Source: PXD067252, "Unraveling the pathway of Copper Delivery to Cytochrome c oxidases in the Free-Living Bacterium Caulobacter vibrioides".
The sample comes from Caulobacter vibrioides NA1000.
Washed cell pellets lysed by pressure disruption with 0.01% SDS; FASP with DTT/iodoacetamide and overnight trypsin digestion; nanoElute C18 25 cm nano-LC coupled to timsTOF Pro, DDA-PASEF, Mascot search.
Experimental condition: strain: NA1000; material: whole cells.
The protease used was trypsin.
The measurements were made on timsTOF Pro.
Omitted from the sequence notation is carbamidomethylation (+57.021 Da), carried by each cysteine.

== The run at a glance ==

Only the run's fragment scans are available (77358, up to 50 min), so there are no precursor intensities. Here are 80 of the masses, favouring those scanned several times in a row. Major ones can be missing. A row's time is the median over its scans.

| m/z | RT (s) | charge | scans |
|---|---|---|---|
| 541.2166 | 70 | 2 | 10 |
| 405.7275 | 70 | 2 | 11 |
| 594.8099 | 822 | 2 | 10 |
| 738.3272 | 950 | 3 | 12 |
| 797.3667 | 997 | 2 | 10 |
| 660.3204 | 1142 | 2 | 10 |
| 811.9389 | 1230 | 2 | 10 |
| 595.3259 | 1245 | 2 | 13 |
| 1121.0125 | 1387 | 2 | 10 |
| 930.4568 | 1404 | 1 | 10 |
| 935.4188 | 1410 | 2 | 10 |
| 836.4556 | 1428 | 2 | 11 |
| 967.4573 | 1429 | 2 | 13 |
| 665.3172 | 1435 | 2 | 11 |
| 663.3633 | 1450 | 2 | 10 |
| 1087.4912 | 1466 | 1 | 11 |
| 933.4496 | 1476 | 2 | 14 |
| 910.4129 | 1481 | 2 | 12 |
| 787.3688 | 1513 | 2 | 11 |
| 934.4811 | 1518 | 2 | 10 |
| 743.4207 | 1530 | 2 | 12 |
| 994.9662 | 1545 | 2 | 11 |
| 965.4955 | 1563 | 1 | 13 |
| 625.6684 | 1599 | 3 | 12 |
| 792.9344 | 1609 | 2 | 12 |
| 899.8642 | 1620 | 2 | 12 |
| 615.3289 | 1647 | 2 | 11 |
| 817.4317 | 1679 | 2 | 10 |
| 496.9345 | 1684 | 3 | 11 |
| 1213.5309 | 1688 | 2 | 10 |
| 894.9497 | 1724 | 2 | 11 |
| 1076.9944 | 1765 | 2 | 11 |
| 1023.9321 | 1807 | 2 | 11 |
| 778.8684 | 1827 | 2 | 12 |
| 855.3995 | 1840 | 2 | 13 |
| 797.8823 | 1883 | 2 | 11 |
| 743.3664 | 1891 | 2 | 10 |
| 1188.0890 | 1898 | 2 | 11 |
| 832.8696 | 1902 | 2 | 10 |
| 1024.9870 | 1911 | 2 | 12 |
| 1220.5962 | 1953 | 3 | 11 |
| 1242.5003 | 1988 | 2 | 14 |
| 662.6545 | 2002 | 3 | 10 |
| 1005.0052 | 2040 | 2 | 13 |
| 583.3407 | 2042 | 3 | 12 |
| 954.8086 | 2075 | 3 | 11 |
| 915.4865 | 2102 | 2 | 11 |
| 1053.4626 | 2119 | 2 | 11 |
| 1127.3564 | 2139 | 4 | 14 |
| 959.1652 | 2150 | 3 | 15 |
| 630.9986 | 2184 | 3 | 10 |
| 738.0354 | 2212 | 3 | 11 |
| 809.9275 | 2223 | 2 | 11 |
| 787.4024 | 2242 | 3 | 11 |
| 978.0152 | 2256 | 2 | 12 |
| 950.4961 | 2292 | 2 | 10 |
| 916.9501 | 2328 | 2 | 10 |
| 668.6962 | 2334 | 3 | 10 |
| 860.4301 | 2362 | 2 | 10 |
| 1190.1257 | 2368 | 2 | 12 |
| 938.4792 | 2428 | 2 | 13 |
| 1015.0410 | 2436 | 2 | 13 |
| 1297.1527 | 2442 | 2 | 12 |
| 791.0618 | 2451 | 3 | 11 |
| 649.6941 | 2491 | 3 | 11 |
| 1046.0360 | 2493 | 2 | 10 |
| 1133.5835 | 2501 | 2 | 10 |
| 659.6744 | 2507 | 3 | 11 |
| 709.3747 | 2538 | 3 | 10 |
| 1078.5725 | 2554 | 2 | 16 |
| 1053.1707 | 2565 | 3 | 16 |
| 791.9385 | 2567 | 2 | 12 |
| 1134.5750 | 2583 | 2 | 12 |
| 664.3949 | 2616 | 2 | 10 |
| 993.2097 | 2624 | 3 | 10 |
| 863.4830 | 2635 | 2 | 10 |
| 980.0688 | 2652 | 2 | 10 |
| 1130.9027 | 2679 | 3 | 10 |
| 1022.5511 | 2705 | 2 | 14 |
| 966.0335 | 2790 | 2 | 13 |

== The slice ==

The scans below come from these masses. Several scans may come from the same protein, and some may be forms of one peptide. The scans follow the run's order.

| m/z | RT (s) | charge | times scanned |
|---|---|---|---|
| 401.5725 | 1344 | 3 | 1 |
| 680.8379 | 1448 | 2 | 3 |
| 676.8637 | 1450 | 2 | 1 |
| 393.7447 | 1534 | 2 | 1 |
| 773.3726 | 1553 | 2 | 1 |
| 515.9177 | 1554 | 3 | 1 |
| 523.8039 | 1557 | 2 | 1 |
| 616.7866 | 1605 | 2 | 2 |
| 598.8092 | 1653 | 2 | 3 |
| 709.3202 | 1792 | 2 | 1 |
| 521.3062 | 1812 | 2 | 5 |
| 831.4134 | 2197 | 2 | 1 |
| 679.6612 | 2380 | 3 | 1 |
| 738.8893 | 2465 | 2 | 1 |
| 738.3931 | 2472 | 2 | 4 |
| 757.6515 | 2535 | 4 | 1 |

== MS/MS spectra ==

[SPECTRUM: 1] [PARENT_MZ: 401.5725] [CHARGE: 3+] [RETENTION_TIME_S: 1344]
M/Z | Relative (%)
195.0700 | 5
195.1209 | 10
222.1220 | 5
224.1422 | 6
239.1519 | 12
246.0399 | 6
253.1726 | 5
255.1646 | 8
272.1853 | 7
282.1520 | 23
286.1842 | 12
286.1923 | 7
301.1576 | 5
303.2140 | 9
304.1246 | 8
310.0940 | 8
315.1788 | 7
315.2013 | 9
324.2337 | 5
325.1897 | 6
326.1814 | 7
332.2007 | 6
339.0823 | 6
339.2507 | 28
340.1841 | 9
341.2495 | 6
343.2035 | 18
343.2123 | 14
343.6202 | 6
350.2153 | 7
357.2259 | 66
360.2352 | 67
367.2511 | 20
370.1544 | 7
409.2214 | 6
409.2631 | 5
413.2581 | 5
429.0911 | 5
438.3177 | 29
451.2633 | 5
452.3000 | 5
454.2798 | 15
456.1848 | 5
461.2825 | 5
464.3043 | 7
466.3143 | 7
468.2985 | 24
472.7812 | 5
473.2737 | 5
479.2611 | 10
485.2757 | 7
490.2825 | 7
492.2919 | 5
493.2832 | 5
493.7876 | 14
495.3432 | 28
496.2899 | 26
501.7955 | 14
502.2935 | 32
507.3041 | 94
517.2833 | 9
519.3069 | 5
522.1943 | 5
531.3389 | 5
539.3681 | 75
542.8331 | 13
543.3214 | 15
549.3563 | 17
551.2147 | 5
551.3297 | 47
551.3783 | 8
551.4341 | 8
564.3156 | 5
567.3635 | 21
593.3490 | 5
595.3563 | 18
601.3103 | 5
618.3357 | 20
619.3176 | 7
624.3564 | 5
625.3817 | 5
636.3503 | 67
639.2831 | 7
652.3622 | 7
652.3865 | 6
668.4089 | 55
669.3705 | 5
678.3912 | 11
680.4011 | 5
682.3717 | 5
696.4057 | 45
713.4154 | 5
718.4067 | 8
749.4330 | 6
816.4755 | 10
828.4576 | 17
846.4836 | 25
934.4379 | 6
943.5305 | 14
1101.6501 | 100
Possible identities:
- TVRPLEFGKR	0.99
Source protein: TonB-dependent receptor (CCNA_01830, A0A0H3CAE7)
Assignments:
| m/z | ion |
|---|---|
| 1101.6501 | y9 |
| 507.3041 | y4 |
| 539.3681 | a5 |
| 636.3503 | y5 |
| 360.2352 | y3 |
| 357.2259 | b3 |
| 668.4089 | a6 |
| 551.3297 | y9++ |
| 696.4057 | b6 |
| 496.2899 | internal RPLE |
| 846.4836 | y7 |
| 567.3635 | b5 |
| 618.3357 | y5-H2O |
| 549.3563 | b5-H2O |
| 454.2798 | b4 |
| 501.7955 | y8++ |
| 343.2123 | y3-NH3 |
| 286.1842 | y2-NH3 |
| 678.3912 | b6-H2O |
| 340.1841 | internal PLE |
| 303.2140 | y2 |
| 619.3176 | y5-NH3 |
| 490.2825 | y4-NH3 |
| 466.3143 | internal VRPL |
| 749.4330 | y6 |
| 493.2832 | y8-NH3++ |

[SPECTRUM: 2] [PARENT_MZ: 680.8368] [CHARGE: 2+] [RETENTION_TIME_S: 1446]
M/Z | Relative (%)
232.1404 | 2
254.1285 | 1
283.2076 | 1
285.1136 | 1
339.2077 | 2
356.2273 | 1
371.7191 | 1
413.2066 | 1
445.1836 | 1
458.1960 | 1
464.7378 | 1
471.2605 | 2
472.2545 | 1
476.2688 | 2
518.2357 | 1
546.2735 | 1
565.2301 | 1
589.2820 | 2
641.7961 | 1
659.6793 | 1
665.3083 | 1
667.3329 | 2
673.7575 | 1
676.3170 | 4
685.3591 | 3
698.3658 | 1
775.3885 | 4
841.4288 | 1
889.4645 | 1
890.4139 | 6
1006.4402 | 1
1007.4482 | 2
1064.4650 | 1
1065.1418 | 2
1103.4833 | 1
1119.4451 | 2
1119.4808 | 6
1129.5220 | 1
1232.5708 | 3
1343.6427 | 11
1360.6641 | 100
Possible identities:
- KLNDDVSNWGGR	0.99
Source protein: TonB-dependent receptor (CCNA_01830, A0A0H3CAE7)
Assignments:
| m/z | ion |
|---|---|
| 1360.6641 | prec |
| 890.4139 | y8 |
| 1119.4808 | y10 |
| 775.3885 | y7 |
| 676.3170 | y6 |
| 685.3591 | b6 |
| 1232.5708 | y11 |
| 471.2605 | b4 |
| 232.1404 | y2 |
| 589.2820 | y5 |
| 339.2077 | b3-NH3 |
| 667.3329 | b6-H2O |
| 445.1836 | internal SNWG |
| 356.2273 | b3 |
| 1129.5220 | b10 |

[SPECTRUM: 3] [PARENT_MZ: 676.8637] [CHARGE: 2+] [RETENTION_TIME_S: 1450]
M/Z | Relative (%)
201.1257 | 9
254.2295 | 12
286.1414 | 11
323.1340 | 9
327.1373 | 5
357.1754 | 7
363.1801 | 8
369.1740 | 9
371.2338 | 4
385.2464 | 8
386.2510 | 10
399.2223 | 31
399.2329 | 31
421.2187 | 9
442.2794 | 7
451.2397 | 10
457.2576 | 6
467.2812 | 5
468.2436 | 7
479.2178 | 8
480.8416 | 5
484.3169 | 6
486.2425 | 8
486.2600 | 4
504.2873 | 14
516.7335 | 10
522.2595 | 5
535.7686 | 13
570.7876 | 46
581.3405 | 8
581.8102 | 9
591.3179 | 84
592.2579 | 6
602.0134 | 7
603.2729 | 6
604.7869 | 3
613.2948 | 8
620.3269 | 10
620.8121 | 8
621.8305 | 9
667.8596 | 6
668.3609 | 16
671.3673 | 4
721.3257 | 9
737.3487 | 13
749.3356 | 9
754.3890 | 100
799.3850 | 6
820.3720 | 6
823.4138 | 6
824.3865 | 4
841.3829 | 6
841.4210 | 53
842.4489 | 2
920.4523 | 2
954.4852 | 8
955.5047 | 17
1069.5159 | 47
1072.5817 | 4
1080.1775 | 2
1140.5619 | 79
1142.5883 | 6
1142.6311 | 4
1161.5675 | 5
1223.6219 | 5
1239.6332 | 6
Possible identities:
- LVADLSYSSNKR	0.99
Source protein: TonB-dependent receptor (CCNA_01830, A0A0H3CAE7)
Assignments:
| m/z | ion |
|---|---|
| 754.3890 | y6 |
| 591.3179 | y5 |
| 1140.5619 | y10 |
| 841.4210 | y7 |
| 1069.5159 | y9 |
| 570.7876 | y10++ |
| 399.2223 | b4 |
| 668.3609 | prec-NH3++ |
| 504.2873 | y4 |
| 737.3487 | y6-NH3 |
| 286.1414 | internal VAD |
| 620.3269 | y11++ |
| 421.2187 | y7++ |
| 581.3405 | b6-H2O |
| 954.4852 | y8 |
| 667.8596 | prec-H2O++ |
| 1239.6332 | y11 |
| 823.4138 | y7-H2O |
| 1161.5675 | b11-NH3 |
| 824.3865 | y7-NH3 |

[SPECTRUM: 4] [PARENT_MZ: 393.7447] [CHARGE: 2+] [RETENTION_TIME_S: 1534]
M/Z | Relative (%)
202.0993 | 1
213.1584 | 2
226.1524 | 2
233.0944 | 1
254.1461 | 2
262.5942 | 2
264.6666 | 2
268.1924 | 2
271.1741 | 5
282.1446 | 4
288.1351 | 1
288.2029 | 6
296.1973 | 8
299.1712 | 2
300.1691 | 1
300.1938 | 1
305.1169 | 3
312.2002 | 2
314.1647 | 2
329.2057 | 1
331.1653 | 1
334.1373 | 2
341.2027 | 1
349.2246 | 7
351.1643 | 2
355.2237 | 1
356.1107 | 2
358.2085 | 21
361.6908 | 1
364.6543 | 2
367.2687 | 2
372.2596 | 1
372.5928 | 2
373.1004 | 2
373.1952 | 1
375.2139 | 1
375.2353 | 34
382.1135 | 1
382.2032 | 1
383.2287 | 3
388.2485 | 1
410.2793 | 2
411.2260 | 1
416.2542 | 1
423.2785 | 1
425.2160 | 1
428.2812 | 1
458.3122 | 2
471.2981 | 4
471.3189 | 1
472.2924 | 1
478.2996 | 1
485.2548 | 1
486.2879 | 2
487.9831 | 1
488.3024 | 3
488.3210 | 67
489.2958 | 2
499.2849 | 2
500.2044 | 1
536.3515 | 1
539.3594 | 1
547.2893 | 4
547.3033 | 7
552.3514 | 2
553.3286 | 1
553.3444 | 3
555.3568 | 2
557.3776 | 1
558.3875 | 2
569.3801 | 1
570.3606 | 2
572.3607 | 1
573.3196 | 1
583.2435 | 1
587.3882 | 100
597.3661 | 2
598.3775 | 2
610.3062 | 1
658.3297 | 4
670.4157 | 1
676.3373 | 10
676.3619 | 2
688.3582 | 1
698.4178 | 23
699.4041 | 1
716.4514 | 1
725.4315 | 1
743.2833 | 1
Possible identities:
- AQVISIR	0.98
Source protein: TonB-dependent receptor (CCNA_01830, A0A0H3CAE7)
Assignments:
| m/z | ion |
|---|---|
| 587.3882 | y5 |
| 488.3210 | y4 |
| 375.2353 | y3 |
| 698.4178 | y6-NH3 |
| 358.2085 | y3-NH3 |
| 349.2246 | y6-H2O++ |
| 288.2029 | y2 |
| 271.1741 | a3 |
| 282.1446 | b3-NH3 |
| 213.1584 | internal VI |
| 570.3606 | y5-NH3 |
| 499.2849 | b5 |
| 299.1712 | b3 |
| 300.1938 | internal VIS |
| 569.3801 | y5-H2O |

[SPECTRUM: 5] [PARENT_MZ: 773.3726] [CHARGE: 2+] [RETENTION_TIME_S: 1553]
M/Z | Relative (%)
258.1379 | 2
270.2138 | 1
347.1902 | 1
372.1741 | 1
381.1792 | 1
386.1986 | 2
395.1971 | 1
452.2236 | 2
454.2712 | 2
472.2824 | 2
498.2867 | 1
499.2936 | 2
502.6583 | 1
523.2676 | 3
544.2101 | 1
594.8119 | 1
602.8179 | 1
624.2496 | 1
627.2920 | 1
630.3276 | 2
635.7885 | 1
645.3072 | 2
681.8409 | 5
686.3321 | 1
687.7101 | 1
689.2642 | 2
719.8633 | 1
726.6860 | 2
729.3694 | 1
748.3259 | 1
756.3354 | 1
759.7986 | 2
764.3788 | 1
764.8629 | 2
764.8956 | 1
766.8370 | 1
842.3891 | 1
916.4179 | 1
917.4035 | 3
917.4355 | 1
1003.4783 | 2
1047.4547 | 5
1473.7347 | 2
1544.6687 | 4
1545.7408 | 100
Possible identities:
- KEQIMETYAGYGR	0.90
Source protein: TonB-dependent receptor (CCNA_01830, A0A0H3CAE7)
Assignments:
| m/z | ion |
|---|---|
| 1545.7408 | prec |
| 1047.4547 | y9 |
| 523.2676 | y5 |
| 452.2236 | y4 |
| 764.8629 | prec-NH3++ |
| 499.2936 | b4 |
| 630.3276 | b5 |
| 386.1986 | b3 |
| 635.7885 | y11-H2O++ |
| 916.4179 | y8 |
| 764.3788 | prec-H2O++ |
| 395.1971 | y3 |
| 686.3321 | y6 |

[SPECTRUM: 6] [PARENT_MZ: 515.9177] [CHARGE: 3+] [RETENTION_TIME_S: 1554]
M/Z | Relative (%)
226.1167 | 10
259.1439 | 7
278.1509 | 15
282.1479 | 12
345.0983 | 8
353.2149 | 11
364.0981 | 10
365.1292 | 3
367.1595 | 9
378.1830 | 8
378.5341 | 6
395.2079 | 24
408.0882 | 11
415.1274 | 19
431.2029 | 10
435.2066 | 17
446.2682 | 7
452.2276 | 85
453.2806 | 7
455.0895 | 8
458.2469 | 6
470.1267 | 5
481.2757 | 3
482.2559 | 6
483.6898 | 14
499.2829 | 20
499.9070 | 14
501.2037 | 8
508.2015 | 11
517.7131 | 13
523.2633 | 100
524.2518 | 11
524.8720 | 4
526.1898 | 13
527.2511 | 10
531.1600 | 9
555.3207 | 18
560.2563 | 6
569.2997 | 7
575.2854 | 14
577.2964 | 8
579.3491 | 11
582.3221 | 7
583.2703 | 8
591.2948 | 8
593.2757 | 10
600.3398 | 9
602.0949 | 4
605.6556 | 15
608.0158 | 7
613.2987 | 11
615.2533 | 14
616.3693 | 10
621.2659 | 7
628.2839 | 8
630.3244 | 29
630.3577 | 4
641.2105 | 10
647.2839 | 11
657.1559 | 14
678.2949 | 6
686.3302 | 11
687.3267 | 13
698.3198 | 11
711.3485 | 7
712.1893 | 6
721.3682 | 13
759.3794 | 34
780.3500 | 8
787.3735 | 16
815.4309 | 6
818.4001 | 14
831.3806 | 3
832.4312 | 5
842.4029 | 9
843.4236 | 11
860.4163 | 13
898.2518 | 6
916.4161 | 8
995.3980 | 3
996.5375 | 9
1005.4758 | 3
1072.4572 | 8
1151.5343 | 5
The same neutral mass as scan 5, in a different charge state and at about the same time. The peaks in common include that scan's b4, b5, y3, y4, y5, y6 and y8.
Possible identities:
- KEQIMETYAGYGR	0.99
Source protein: TonB-dependent receptor (CCNA_01830, A0A0H3CAE7)
Assignments:
| m/z | ion |
|---|---|
| 523.2633 | y5 |
| 452.2276 | y4 |
| 759.3794 | b6 |
| 630.3244 | b5 |
| 395.2079 | y3 |
| 499.2829 | b4 |
| 435.2066 | y4-NH3 |
| 787.3735 | y7 |
| 860.4163 | b7 |
| 686.3302 | y6 |
| 613.2987 | b5-NH3 |
| 842.4029 | b7-H2O |
| 378.1830 | y3-NH3 |
| 916.4161 | y8 |
| 482.2559 | b4-NH3 |
| 1151.5343 | b10 |
| 481.2757 | b4-H2O |
| 1005.4758 | b8-H2O |

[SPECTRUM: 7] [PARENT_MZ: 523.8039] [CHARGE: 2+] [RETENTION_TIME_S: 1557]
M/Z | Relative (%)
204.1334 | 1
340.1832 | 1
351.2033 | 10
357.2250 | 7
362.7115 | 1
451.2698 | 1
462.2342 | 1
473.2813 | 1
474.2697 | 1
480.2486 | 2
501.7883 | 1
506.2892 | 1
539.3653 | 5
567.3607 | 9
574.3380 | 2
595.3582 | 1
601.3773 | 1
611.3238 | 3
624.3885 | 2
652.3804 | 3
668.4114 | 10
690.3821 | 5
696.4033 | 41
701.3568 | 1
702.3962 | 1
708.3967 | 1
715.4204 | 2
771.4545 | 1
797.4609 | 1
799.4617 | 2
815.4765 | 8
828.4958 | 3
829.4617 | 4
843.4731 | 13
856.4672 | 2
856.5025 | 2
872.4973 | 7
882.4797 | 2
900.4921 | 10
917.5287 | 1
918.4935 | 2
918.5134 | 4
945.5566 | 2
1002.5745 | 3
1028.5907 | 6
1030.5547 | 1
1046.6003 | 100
Relative to scan 1, the neutral mass is about 156.10 Da lighter. Recurring here: that scan's b3, b5 and b6. Moved by the same mass: that scan's y3 to 204.1334 (y2 here), y4 to 351.2033 (y3 here), y5 to 480.2486 (y4 here), y7 to 690.3821 (y6 here), y9 to 945.5566 (y8 here).
Possible identities:
- TVRPLEFGK	0.99
Source protein: TonB-dependent receptor (CCNA_01830, A0A0H3CAE7)
Assignments:
| m/z | ion |
|---|---|
| 1046.6003 | prec |
| 696.4033 | b6 |
| 843.4731 | b7 |
| 900.4921 | b8 |
| 351.2033 | y3 |
| 668.4114 | a6 |
| 567.3607 | b5 |
| 815.4765 | a7 |
| 357.2250 | b3 |
| 872.4973 | a8 |
| 690.3821 | y6 |
| 539.3653 | a5 |
| 829.4617 | y7-NH3 |
| 882.4797 | b8-H2O |
| 945.5566 | y8 |
| 480.2486 | y4 |
| 204.1334 | y2 |
| 462.2342 | y4-H2O |
| 473.2813 | y8++ |

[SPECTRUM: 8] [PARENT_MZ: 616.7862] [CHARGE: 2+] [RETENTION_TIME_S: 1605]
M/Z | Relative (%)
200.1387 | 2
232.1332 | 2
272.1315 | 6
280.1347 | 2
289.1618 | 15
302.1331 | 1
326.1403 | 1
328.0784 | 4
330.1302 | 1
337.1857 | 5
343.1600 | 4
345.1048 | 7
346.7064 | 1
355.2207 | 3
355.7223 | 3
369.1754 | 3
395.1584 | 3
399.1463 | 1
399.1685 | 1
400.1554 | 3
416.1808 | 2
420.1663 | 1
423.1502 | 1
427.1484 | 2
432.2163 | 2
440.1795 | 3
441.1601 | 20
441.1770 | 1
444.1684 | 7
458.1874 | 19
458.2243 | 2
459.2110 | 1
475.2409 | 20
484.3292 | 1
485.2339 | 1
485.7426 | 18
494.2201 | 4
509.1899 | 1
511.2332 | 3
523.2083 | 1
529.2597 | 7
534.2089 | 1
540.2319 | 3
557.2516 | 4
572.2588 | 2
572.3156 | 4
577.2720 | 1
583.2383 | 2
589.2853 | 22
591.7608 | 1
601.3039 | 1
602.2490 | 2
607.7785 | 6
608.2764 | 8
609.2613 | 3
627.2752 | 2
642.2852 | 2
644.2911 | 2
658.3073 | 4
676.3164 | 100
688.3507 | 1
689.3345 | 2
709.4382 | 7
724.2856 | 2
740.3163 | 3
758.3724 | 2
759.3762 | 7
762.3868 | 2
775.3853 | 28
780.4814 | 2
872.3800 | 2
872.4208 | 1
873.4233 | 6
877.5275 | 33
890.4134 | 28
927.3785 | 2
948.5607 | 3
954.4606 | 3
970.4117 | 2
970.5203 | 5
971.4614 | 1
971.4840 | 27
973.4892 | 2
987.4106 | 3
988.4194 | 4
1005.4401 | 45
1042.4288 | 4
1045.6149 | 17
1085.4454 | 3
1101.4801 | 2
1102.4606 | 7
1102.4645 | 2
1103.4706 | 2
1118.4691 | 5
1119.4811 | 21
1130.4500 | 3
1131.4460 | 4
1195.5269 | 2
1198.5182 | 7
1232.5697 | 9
Relative to scan 2, this peptide measures about 128.10 Da lighter. Recurring here: that scan's y5, y6, y7, y8 and y10. Moved by the same mass: that scan's b4 to 343.1600 (b3 here), b6 to 557.2516 (b5 here).
Possible identities:
- LNDDVSNWGGR	0.99
Source protein: TonB-dependent receptor (CCNA_01830, A0A0H3CAE7)
Assignments:
| m/z | ion |
|---|---|
| 676.3164 | y6 |
| 1005.4401 | y9 |
| 775.3853 | y7 |
| 890.4134 | y8 |
| 589.2853 | y5 |
| 1119.4811 | y10 |
| 441.1601 | b4-NH3 |
| 475.2409 | y4 |
| 458.1874 | b4 |
| 289.1618 | y3 |
| 1232.5697 | prec |
| 608.2764 | prec-NH3++ |
| 345.1048 | internal NDD |
| 529.2597 | a5 |
| 1102.4606 | y10-NH3 |
| 272.1315 | y3-NH3 |
| 607.7785 | prec-H2O++ |
| 494.2201 | y9-H2O++ |
| 343.1600 | b3 |
| 658.3073 | y6-H2O |
| 557.2516 | b5 |
| 988.4194 | y9-NH3 |
| 440.1795 | b4-H2O |
| 740.3163 | b7-H2O |
| 540.2319 | b5-NH3 |
| 1103.4706 | y10-NH3 13C |
| 416.1808 | internal DVSN |
| 1101.4801 | y10-H2O |
| 644.2911 | b6 |
| 927.3785 | b8-NH3 |
| 572.2588 | y5-NH3 |
| 200.1387 | a2 |
| 330.1302 | internal DDV |
| 302.1331 | internal DVS |

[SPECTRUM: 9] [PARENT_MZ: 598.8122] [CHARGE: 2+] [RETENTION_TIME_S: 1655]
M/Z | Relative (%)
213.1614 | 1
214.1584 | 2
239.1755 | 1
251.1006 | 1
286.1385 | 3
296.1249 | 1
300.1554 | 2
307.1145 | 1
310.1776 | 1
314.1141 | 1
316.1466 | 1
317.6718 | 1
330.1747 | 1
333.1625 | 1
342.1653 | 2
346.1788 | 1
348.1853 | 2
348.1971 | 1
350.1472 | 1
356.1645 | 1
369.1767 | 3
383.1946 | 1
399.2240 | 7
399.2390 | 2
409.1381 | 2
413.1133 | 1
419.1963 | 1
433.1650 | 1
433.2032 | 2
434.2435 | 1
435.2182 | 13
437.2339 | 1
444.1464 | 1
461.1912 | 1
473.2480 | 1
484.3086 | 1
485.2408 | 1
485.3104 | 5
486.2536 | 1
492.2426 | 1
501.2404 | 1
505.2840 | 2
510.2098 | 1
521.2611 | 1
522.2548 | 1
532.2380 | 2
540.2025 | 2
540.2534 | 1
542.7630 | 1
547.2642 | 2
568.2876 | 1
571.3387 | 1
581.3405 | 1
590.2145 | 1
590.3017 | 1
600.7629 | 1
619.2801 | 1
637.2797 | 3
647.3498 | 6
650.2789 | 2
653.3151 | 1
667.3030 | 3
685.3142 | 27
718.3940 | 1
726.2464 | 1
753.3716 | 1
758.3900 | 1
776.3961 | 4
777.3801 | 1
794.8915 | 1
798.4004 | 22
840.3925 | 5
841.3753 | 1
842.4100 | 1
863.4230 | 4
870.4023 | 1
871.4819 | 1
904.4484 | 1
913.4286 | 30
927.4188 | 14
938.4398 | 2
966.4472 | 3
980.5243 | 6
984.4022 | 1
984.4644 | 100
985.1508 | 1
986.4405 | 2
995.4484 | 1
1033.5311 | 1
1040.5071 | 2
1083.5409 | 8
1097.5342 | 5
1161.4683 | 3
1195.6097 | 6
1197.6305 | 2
Against scan 3, this peptide measures about 156.10 Da lighter. Shared peaks include scan 3's b4. Shifted by that mass: that scan's y4 to 348.1853 (y3 here), y5 to 435.2182 (y4 here), y7 to 685.3142 (y6 here), y8 to 798.4004 (y7 here), y9 to 913.4286 (y8 here).
Possible identities:
- LVADLSYSSNK	0.99
Source protein: TonB-dependent receptor (CCNA_01830, A0A0H3CAE7)
Assignments:
| m/z | ion |
|---|---|
| 984.4644 | y9 |
| 913.4286 | y8 |
| 685.3142 | y6 |
| 798.4004 | y7 |
| 435.2182 | y4 |
| 1083.5409 | y10 |
| 399.2240 | b4 |
| 667.3030 | y6-H2O |
| 286.1385 | internal VAD |
| 966.4472 | y9-H2O |
| 300.1554 | internal ADL |
| 348.1853 | y3 |
| 213.1614 | b2 |
| 590.3017 | prec-NH3++ |
| 330.1747 | y3-H2O |
| 251.1006 | internal SY |

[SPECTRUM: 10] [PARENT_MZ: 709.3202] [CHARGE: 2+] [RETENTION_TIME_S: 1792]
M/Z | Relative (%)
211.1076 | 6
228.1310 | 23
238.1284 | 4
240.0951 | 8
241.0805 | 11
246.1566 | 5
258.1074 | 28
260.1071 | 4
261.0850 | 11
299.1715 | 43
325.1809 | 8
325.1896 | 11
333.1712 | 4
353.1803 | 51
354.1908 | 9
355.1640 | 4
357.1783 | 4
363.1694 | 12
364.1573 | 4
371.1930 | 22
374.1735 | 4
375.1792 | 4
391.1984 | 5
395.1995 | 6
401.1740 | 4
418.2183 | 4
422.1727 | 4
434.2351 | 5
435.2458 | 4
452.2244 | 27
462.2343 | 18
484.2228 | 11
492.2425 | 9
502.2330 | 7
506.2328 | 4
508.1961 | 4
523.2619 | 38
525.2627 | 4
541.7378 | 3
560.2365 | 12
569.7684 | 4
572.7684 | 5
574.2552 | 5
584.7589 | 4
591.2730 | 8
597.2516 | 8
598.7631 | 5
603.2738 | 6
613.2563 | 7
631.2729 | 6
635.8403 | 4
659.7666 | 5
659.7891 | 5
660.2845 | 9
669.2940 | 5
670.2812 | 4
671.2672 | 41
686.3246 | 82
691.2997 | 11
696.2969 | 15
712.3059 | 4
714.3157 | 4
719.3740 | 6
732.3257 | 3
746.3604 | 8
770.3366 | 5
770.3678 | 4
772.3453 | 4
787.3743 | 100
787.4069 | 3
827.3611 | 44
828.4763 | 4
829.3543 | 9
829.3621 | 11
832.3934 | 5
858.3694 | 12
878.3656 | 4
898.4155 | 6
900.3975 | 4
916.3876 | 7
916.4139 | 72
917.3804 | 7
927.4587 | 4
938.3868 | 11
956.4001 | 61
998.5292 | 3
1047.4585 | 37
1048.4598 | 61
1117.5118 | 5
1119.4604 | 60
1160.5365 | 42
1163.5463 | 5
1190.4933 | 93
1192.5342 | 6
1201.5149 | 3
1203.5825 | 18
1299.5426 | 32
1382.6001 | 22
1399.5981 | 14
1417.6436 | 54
Compared with scan 5, this peptide measures about 128.10 Da lighter. Recurring here: scan 5's y3, y4, y5, y6, y8 and y9. Moved by the same mass: that scan's b4 to 371.1930 (b3 here), b5 to 502.2330 (b4 here).
Possible identities:
- EQIMETYAGYGR	0.90
Source protein: TonB-dependent receptor (CCNA_01830, A0A0H3CAE7)
Assignments:
| m/z | ion |
|---|---|
| 787.3743 | y7 |
| 686.3246 | y6 |
| 916.4139 | y8 |
| 1417.6436 | prec |
| 353.1803 | b3-H2O |
| 1160.5365 | y10 |
| 523.2619 | y5 |
| 1047.4585 | y9 |
| 258.1074 | b2 |
| 452.2244 | y4 |
| 371.1930 | b3 |
| 241.0805 | b2-NH3 |
| 484.2228 | b4-H2O |
| 240.0951 | b2-H2O |
| 502.2330 | b4 |
| 613.2563 | b5-H2O |
| 395.1995 | y3 |
| 898.4155 | y8-H2O |
| 631.2729 | b5 |
| 770.3366 | y7-NH3 |
| 669.2940 | y6-NH3 |
| 878.3656 | b7-NH3 |
| 714.3157 | b6-H2O |
| 506.2328 | y5-NH3 |
| 374.1735 | internal IME |
| 732.3257 | b6 |

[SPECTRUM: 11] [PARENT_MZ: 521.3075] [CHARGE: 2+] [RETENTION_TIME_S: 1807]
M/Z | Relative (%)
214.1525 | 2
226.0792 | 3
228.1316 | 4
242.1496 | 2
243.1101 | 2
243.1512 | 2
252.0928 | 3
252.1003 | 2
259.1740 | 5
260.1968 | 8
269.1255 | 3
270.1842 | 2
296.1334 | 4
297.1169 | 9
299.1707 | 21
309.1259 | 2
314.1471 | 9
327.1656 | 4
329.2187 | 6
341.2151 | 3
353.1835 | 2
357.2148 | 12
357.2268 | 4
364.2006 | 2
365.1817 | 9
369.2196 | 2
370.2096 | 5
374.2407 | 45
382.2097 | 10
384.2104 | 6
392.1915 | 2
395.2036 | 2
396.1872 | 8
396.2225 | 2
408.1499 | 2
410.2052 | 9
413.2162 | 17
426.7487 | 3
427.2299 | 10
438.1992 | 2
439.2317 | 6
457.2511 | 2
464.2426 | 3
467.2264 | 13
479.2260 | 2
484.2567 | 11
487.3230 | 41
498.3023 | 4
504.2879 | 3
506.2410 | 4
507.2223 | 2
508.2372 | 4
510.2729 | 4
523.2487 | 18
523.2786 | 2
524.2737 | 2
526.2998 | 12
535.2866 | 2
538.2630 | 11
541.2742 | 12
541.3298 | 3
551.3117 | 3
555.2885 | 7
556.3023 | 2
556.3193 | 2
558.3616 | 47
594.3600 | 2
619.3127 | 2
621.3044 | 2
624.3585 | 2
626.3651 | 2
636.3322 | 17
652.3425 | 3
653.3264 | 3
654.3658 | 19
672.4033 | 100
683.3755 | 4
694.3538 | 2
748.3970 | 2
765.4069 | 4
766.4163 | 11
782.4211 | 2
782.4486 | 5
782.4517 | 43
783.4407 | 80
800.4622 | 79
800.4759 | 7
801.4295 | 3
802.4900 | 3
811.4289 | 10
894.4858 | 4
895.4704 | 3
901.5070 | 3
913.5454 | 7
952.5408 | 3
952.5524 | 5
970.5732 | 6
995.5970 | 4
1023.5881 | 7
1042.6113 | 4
Possible identities:
- AGIQNAINIK	0.99
Source protein: TonB-dependent receptor (CCNA_01830, A0A0H3CAE7)
Assignments:
| m/z | ion |
|---|---|
| 672.4033 | y6 |
| 783.4407 | y7-NH3 |
| 800.4622 | y7 |
| 558.3616 | y5 |
| 374.2407 | y3 |
| 487.3230 | y4 |
| 299.1707 | internal GIQ |
| 413.2162 | internal GIQN |
| 467.2264 | b5-NH3 |
| 357.2148 | y3-NH3 |
| 538.2630 | b6-NH3 |
| 484.2567 | b5 |
| 427.2299 | internal IQNA |
| 314.1471 | internal QNA |
| 260.1968 | y2 |
| 913.5454 | y8 |
| 555.2885 | b6 |
| 970.5732 | y9 |
| 370.2096 | b4 |
| 541.3298 | y5-NH3 |
| 243.1101 | internal QN |
| 214.1525 | a3 |
| 353.1835 | b4-NH3 |
| 782.4211 | b8 |
| 242.1496 | b3 |

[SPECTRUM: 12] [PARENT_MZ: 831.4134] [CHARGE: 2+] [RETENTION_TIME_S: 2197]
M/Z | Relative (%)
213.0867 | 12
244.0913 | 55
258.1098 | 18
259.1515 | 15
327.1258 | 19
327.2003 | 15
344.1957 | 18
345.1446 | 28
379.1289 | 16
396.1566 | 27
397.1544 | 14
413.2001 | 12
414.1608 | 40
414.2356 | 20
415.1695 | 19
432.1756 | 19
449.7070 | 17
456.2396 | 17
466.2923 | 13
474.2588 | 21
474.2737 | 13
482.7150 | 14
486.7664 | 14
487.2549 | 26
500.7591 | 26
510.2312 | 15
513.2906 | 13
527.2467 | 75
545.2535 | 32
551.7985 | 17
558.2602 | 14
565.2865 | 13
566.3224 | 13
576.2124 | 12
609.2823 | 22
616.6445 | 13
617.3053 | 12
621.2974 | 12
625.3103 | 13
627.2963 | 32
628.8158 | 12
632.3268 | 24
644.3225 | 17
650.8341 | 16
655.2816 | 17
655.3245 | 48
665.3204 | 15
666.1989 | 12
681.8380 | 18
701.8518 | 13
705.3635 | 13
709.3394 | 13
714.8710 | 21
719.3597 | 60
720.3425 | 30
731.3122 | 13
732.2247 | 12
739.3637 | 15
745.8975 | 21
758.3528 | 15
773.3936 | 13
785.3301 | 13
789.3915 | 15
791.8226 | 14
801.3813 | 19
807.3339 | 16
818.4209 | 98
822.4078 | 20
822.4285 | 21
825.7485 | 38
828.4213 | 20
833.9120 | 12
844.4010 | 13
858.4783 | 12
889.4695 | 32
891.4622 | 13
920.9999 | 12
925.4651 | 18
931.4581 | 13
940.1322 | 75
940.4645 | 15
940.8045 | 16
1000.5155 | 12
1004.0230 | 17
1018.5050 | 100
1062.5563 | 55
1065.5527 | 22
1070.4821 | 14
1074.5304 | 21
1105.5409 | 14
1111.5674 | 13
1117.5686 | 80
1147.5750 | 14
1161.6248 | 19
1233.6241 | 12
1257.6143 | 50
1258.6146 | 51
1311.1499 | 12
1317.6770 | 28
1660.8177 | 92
Possible identities:
- NETSIVEAVSAEDIGK	0.99
Source protein: TonB-dependent receptor (CCNA_01830, A0A0H3CAE7)
Assignments:
| m/z | ion |
|---|---|
| 1018.5050 | y10 |
| 818.4209 | y8 |
| 1117.5686 | y11 |
| 527.2467 | b5-H2O |
| 719.3597 | y7 |
| 244.0913 | b2 |
| 414.1608 | b4-H2O |
| 889.4695 | y9 |
| 545.2535 | b5 |
| 627.2963 | b6-NH3 |
| 345.1446 | b3 |
| 1317.6770 | y13 |
| 500.7591 | y10-H2O++ |
| 632.3268 | y6 |
| 822.4078 | prec-H2O++ |
| 414.2356 | y4-H2O |
| 327.1258 | b3-H2O |
| 432.1756 | b4 |
| 925.4651 | b9-H2O |
| 644.3225 | b6 |
| 650.8341 | y13-NH3++ |
| 844.4010 | b8 |

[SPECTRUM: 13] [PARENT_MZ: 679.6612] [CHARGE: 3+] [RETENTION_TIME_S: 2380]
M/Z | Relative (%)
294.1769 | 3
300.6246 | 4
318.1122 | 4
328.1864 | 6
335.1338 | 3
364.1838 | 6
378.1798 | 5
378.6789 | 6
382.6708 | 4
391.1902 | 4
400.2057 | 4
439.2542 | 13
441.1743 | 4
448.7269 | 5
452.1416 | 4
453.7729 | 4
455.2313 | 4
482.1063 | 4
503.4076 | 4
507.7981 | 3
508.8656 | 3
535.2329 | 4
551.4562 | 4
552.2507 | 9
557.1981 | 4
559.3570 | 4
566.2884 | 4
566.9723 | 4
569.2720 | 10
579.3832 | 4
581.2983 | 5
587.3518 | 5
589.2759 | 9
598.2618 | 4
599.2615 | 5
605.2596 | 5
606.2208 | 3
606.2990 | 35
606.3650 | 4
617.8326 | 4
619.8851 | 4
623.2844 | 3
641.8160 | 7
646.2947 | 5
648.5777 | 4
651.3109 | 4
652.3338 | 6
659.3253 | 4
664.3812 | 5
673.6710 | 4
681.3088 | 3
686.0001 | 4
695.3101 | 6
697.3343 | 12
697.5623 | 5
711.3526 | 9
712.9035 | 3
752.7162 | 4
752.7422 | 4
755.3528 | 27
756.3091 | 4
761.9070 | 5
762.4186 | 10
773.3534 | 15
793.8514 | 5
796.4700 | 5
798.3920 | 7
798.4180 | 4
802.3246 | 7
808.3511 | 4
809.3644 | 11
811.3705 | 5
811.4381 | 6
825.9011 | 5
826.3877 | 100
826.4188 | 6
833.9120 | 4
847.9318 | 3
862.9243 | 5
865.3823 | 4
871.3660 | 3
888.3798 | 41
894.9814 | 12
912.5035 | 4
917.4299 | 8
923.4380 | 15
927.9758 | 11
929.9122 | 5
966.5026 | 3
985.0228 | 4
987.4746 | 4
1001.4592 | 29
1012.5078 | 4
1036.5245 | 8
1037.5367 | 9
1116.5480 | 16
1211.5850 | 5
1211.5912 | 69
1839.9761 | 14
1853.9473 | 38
Possible identities:
- KYYNWAPILDANYYDK	0.99
Source protein: TonB-dependent receptor (CCNA_01830, A0A0H3CAE7)
Assignments:
| m/z | ion |
|---|---|
| 826.3877 | b6 |
| 1211.5912 | y10 |
| 888.3798 | y7 |
| 606.2990 | y10++ |
| 1001.4592 | y8 |
| 755.3528 | b5 |
| 773.3534 | y6 |
| 923.4380 | b7 |
| 439.2542 | internal PILD |
| 809.3644 | b6-NH3 |
| 569.2720 | b4 |
| 1037.5367 | b8 13C |
| 552.2507 | b4-NH3 |
| 1036.5245 | b8 |
| 641.8160 | y11++ |
| 798.3920 | b13-NH3++ |
| 378.1798 | b5++ |
| 659.3253 | b11-H2O++ |
| 535.2329 | internal YNWA |
| 455.2313 | b3 |
| 756.3091 | y6-NH3 |
| 673.6710 | prec-H2O+++ |
| 441.1743 | internal YYN |

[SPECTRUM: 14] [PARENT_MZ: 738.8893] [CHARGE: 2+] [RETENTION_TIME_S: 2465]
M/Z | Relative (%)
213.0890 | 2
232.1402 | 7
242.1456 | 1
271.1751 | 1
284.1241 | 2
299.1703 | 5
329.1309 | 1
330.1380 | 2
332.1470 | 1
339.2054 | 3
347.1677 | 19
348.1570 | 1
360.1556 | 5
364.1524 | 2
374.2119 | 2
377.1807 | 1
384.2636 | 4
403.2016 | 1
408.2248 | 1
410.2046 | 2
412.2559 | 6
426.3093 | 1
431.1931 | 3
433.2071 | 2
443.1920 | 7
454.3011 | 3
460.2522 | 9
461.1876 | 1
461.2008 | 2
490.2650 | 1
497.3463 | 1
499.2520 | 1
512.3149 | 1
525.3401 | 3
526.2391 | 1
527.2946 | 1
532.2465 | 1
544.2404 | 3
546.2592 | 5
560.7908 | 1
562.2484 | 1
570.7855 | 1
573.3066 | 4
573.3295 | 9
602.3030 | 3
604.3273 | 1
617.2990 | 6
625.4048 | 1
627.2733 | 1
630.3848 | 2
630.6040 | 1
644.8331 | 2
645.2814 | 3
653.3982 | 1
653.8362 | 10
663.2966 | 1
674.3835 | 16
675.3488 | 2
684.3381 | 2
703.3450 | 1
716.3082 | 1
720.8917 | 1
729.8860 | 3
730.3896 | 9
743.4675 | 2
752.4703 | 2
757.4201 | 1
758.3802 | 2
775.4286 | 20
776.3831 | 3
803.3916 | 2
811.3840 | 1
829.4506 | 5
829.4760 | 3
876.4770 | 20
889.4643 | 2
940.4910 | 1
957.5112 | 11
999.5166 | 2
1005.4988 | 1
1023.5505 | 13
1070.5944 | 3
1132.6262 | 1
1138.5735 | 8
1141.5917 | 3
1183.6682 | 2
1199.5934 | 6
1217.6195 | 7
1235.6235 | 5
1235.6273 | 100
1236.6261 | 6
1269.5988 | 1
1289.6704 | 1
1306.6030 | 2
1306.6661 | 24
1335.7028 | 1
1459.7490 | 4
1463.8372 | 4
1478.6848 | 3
Possible identities:
- GLAPDFTTTLLN[Deamidated]GR	0.99
Source protein: TonB-dependent receptor (CCNA_01830, A0A0H3CAE7)
Assignments:
| m/z | ion |
|---|---|
| 1235.6273 | y11 |
| 1306.6661 | y12 |
| 775.4286 | y7 |
| 876.4770 | y8 |
| 347.1677 | y3 |
| 674.3835 | y6 |
| 1023.5505 | y9 |
| 653.8362 | y12++ |
| 573.3295 | y5 |
| 460.2522 | y4 |
| 1138.5735 | y10 |
| 232.1402 | y2 |
| 1217.6195 | y11-H2O |
| 1236.6261 | y11 13C |
| 360.1556 | internal PDF |
| 729.8860 | prec-H2O++ |
| 339.2054 | b4 |
| 431.1931 | internal APDF |
| 644.8331 | y12-H2O++ |
| 461.2008 | internal PDFT |
| 330.1380 | y3-NH3 |
| 284.1241 | internal APD |
| 803.3916 | b8 |
| 684.3381 | b7-H2O |
| 364.1524 | internal DFT |
| 999.5166 | b10-H2O |
| 213.0890 | internal PD |
| 757.4201 | y7-H2O |
| 562.2484 | internal PDFTT |
| 560.7908 | y10-H2O++ |
| 663.2966 | internal PDFTTT |

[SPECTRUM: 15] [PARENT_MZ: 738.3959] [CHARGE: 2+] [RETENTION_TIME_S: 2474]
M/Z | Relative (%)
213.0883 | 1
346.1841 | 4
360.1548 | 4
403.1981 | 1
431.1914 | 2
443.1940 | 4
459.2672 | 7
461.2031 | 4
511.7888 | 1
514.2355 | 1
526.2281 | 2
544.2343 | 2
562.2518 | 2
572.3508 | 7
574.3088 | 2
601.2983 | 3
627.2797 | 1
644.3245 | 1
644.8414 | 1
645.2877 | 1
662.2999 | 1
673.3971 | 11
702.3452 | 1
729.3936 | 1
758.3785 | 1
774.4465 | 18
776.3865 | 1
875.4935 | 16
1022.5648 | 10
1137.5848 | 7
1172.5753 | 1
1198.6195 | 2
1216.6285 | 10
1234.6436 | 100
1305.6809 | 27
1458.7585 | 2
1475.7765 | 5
Relative to scan 14, the neutral mass is about 0.99 Da lighter. Shifted by that mass: scan 14's y3 to 346.1841, y4 to 459.2672, y5 to 572.3508, y6 to 673.3971, y7 to 774.4465.
Possible identities:
- GLAPDFTTTLLNGR	0.99
Source protein: TonB-dependent receptor (CCNA_01830, A0A0H3CAE7)
Assignments:
| m/z | ion |
|---|---|
| 1234.6436 | y11 |
| 1305.6809 | y12 |
| 774.4465 | y7 |
| 875.4935 | y8 |
| 673.3971 | y6 |
| 1216.6285 | y11-H2O |
| 1022.5648 | y9 |
| 1137.5848 | y10 |
| 572.3508 | y5 |
| 459.2672 | y4 |
| 1475.7765 | prec |
| 360.1548 | internal PDF |
| 461.2031 | internal PDFT |
| 346.1841 | y3 |
| 601.2983 | b6 |
| 431.1914 | internal APDF |
| 562.2518 | internal PDFTT |
| 729.3936 | prec-H2O++ |
| 702.3452 | b7 |
| 213.0883 | internal PD |
| 511.7888 | y9++ |

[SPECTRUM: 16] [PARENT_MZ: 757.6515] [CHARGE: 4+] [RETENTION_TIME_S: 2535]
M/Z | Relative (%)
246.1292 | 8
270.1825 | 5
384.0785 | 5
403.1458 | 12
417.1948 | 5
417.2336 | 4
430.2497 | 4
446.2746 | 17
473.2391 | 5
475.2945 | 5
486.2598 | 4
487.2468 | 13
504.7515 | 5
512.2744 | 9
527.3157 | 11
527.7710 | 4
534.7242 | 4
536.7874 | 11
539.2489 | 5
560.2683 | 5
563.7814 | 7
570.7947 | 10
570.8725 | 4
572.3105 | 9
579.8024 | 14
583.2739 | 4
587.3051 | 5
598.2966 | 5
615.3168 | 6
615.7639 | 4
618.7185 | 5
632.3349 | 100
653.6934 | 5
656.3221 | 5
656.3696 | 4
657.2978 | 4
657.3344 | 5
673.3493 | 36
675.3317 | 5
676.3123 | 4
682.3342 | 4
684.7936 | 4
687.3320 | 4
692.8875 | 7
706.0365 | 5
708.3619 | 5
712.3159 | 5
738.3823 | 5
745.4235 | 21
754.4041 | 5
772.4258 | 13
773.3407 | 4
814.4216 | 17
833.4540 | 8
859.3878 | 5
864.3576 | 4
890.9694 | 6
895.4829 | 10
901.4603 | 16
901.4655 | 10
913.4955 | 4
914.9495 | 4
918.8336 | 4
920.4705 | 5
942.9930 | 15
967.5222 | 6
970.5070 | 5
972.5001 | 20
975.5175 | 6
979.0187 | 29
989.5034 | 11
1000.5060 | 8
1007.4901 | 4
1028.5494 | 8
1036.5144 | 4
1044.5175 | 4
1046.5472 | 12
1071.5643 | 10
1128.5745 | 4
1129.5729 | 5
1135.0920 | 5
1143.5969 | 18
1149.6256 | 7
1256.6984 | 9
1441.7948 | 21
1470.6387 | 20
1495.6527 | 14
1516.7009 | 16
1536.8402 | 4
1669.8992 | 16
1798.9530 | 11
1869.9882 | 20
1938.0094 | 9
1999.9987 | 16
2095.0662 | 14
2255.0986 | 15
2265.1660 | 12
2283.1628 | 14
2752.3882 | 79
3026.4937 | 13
Possible identities:
- KNETSIVEAVSAEDIGKLPDVSIGESIAR	0.99
Source protein: TonB-dependent receptor (CCNA_01830, A0A0H3CAE7)
Assignments:
| m/z | ion |
|---|---|
| 632.3349 | y6 |
| 673.3493 | b6 |
| 979.0187 | y19++ |
| 1441.7948 | y14 |
| 745.4235 | y7 |
| 1869.9882 | y18 |
| 972.5001 | b9 |
| 1143.5969 | y11 |
| 446.2746 | y4 |
| 901.4603 | b8 |
| 1669.8992 | y16 |
| 942.9930 | b18++ |
| 2283.1628 | b22 |
| 579.8024 | b11++ |
| 772.4258 | b7 |
| 403.1458 | internal SAED |
| 2265.1660 | b22-H2O |
| 1046.5472 | y10 |
| 1798.9530 | y17 |
| 570.7947 | b11-H2O++ |
| 1071.5643 | b10 |
| 1256.6984 | y12 |
| 512.2744 | internal PDVSI |
| 572.3105 | y11++ |
| 1028.5494 | y20++ |
| 692.8875 | y13++ |
| 563.7814 | y11-NH3++ |
| 890.9694 | y17-H2O++ |
| 615.3168 | b12++ |
| 970.5070 | y19-NH3++ |
| 656.3221 | b6-NH3 |
| 473.2391 | b4 |
| 560.2683 | b5 |
| 754.4041 | b7-H2O |
| 913.4955 | y9-H2O |
| 1128.5745 | y22++ |
| 527.7710 | b10-NH3++ |

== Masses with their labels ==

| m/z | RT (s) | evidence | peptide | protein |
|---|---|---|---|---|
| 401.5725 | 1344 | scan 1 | TVRPLEFGKR | TonB-dependent receptor (A0A0H3CAE7) |
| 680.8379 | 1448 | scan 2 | KLNDDVSNWGGR | TonB-dependent receptor (A0A0H3CAE7) |
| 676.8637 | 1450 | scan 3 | LVADLSYSSNKR | TonB-dependent receptor (A0A0H3CAE7) |
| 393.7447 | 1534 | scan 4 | AQVISIR | TonB-dependent receptor (A0A0H3CAE7) |
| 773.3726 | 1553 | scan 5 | KEQIMETYAGYGR | TonB-dependent receptor (A0A0H3CAE7) |
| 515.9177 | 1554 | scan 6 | KEQIMETYAGYGR | TonB-dependent receptor (A0A0H3CAE7) |
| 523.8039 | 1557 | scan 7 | TVRPLEFGK | TonB-dependent receptor (A0A0H3CAE7) |
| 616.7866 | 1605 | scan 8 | LNDDVSNWGGR | TonB-dependent receptor (A0A0H3CAE7) |
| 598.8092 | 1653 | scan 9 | LVADLSYSSNK | TonB-dependent receptor (A0A0H3CAE7) |
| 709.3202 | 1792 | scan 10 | EQIMETYAGYGR | TonB-dependent receptor (A0A0H3CAE7) |
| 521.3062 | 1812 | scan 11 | AGIQNAINIK | TonB-dependent receptor (A0A0H3CAE7) |
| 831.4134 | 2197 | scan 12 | NETSIVEAVSAEDIGK | TonB-dependent receptor (A0A0H3CAE7) |
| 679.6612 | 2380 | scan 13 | KYYNWAPILDANYYDK | TonB-dependent receptor (A0A0H3CAE7) |
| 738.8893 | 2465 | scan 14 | GLAPDFTTTLLN[Deamidated]GR | TonB-dependent receptor (A0A0H3CAE7) |
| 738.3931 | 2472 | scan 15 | GLAPDFTTTLLNGR | TonB-dependent receptor (A0A0H3CAE7) |
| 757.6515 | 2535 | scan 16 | KNETSIVEAVSAEDIGKLPDVSIGESIAR | TonB-dependent receptor (A0A0H3CAE7) |

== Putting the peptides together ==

- Scans 1, 2, 3, 4, 5, 6, 7, 8, 9, 10, 11, 12, 13, 14, 15 and 16: 14 peptides of TonB-dependent receptor (CCNA_01830, A0A0H3CAE7). These scans cover residues 61-99, 112-132, 179-188, 203-214, 385-409 and 557-572 of its 953 residues.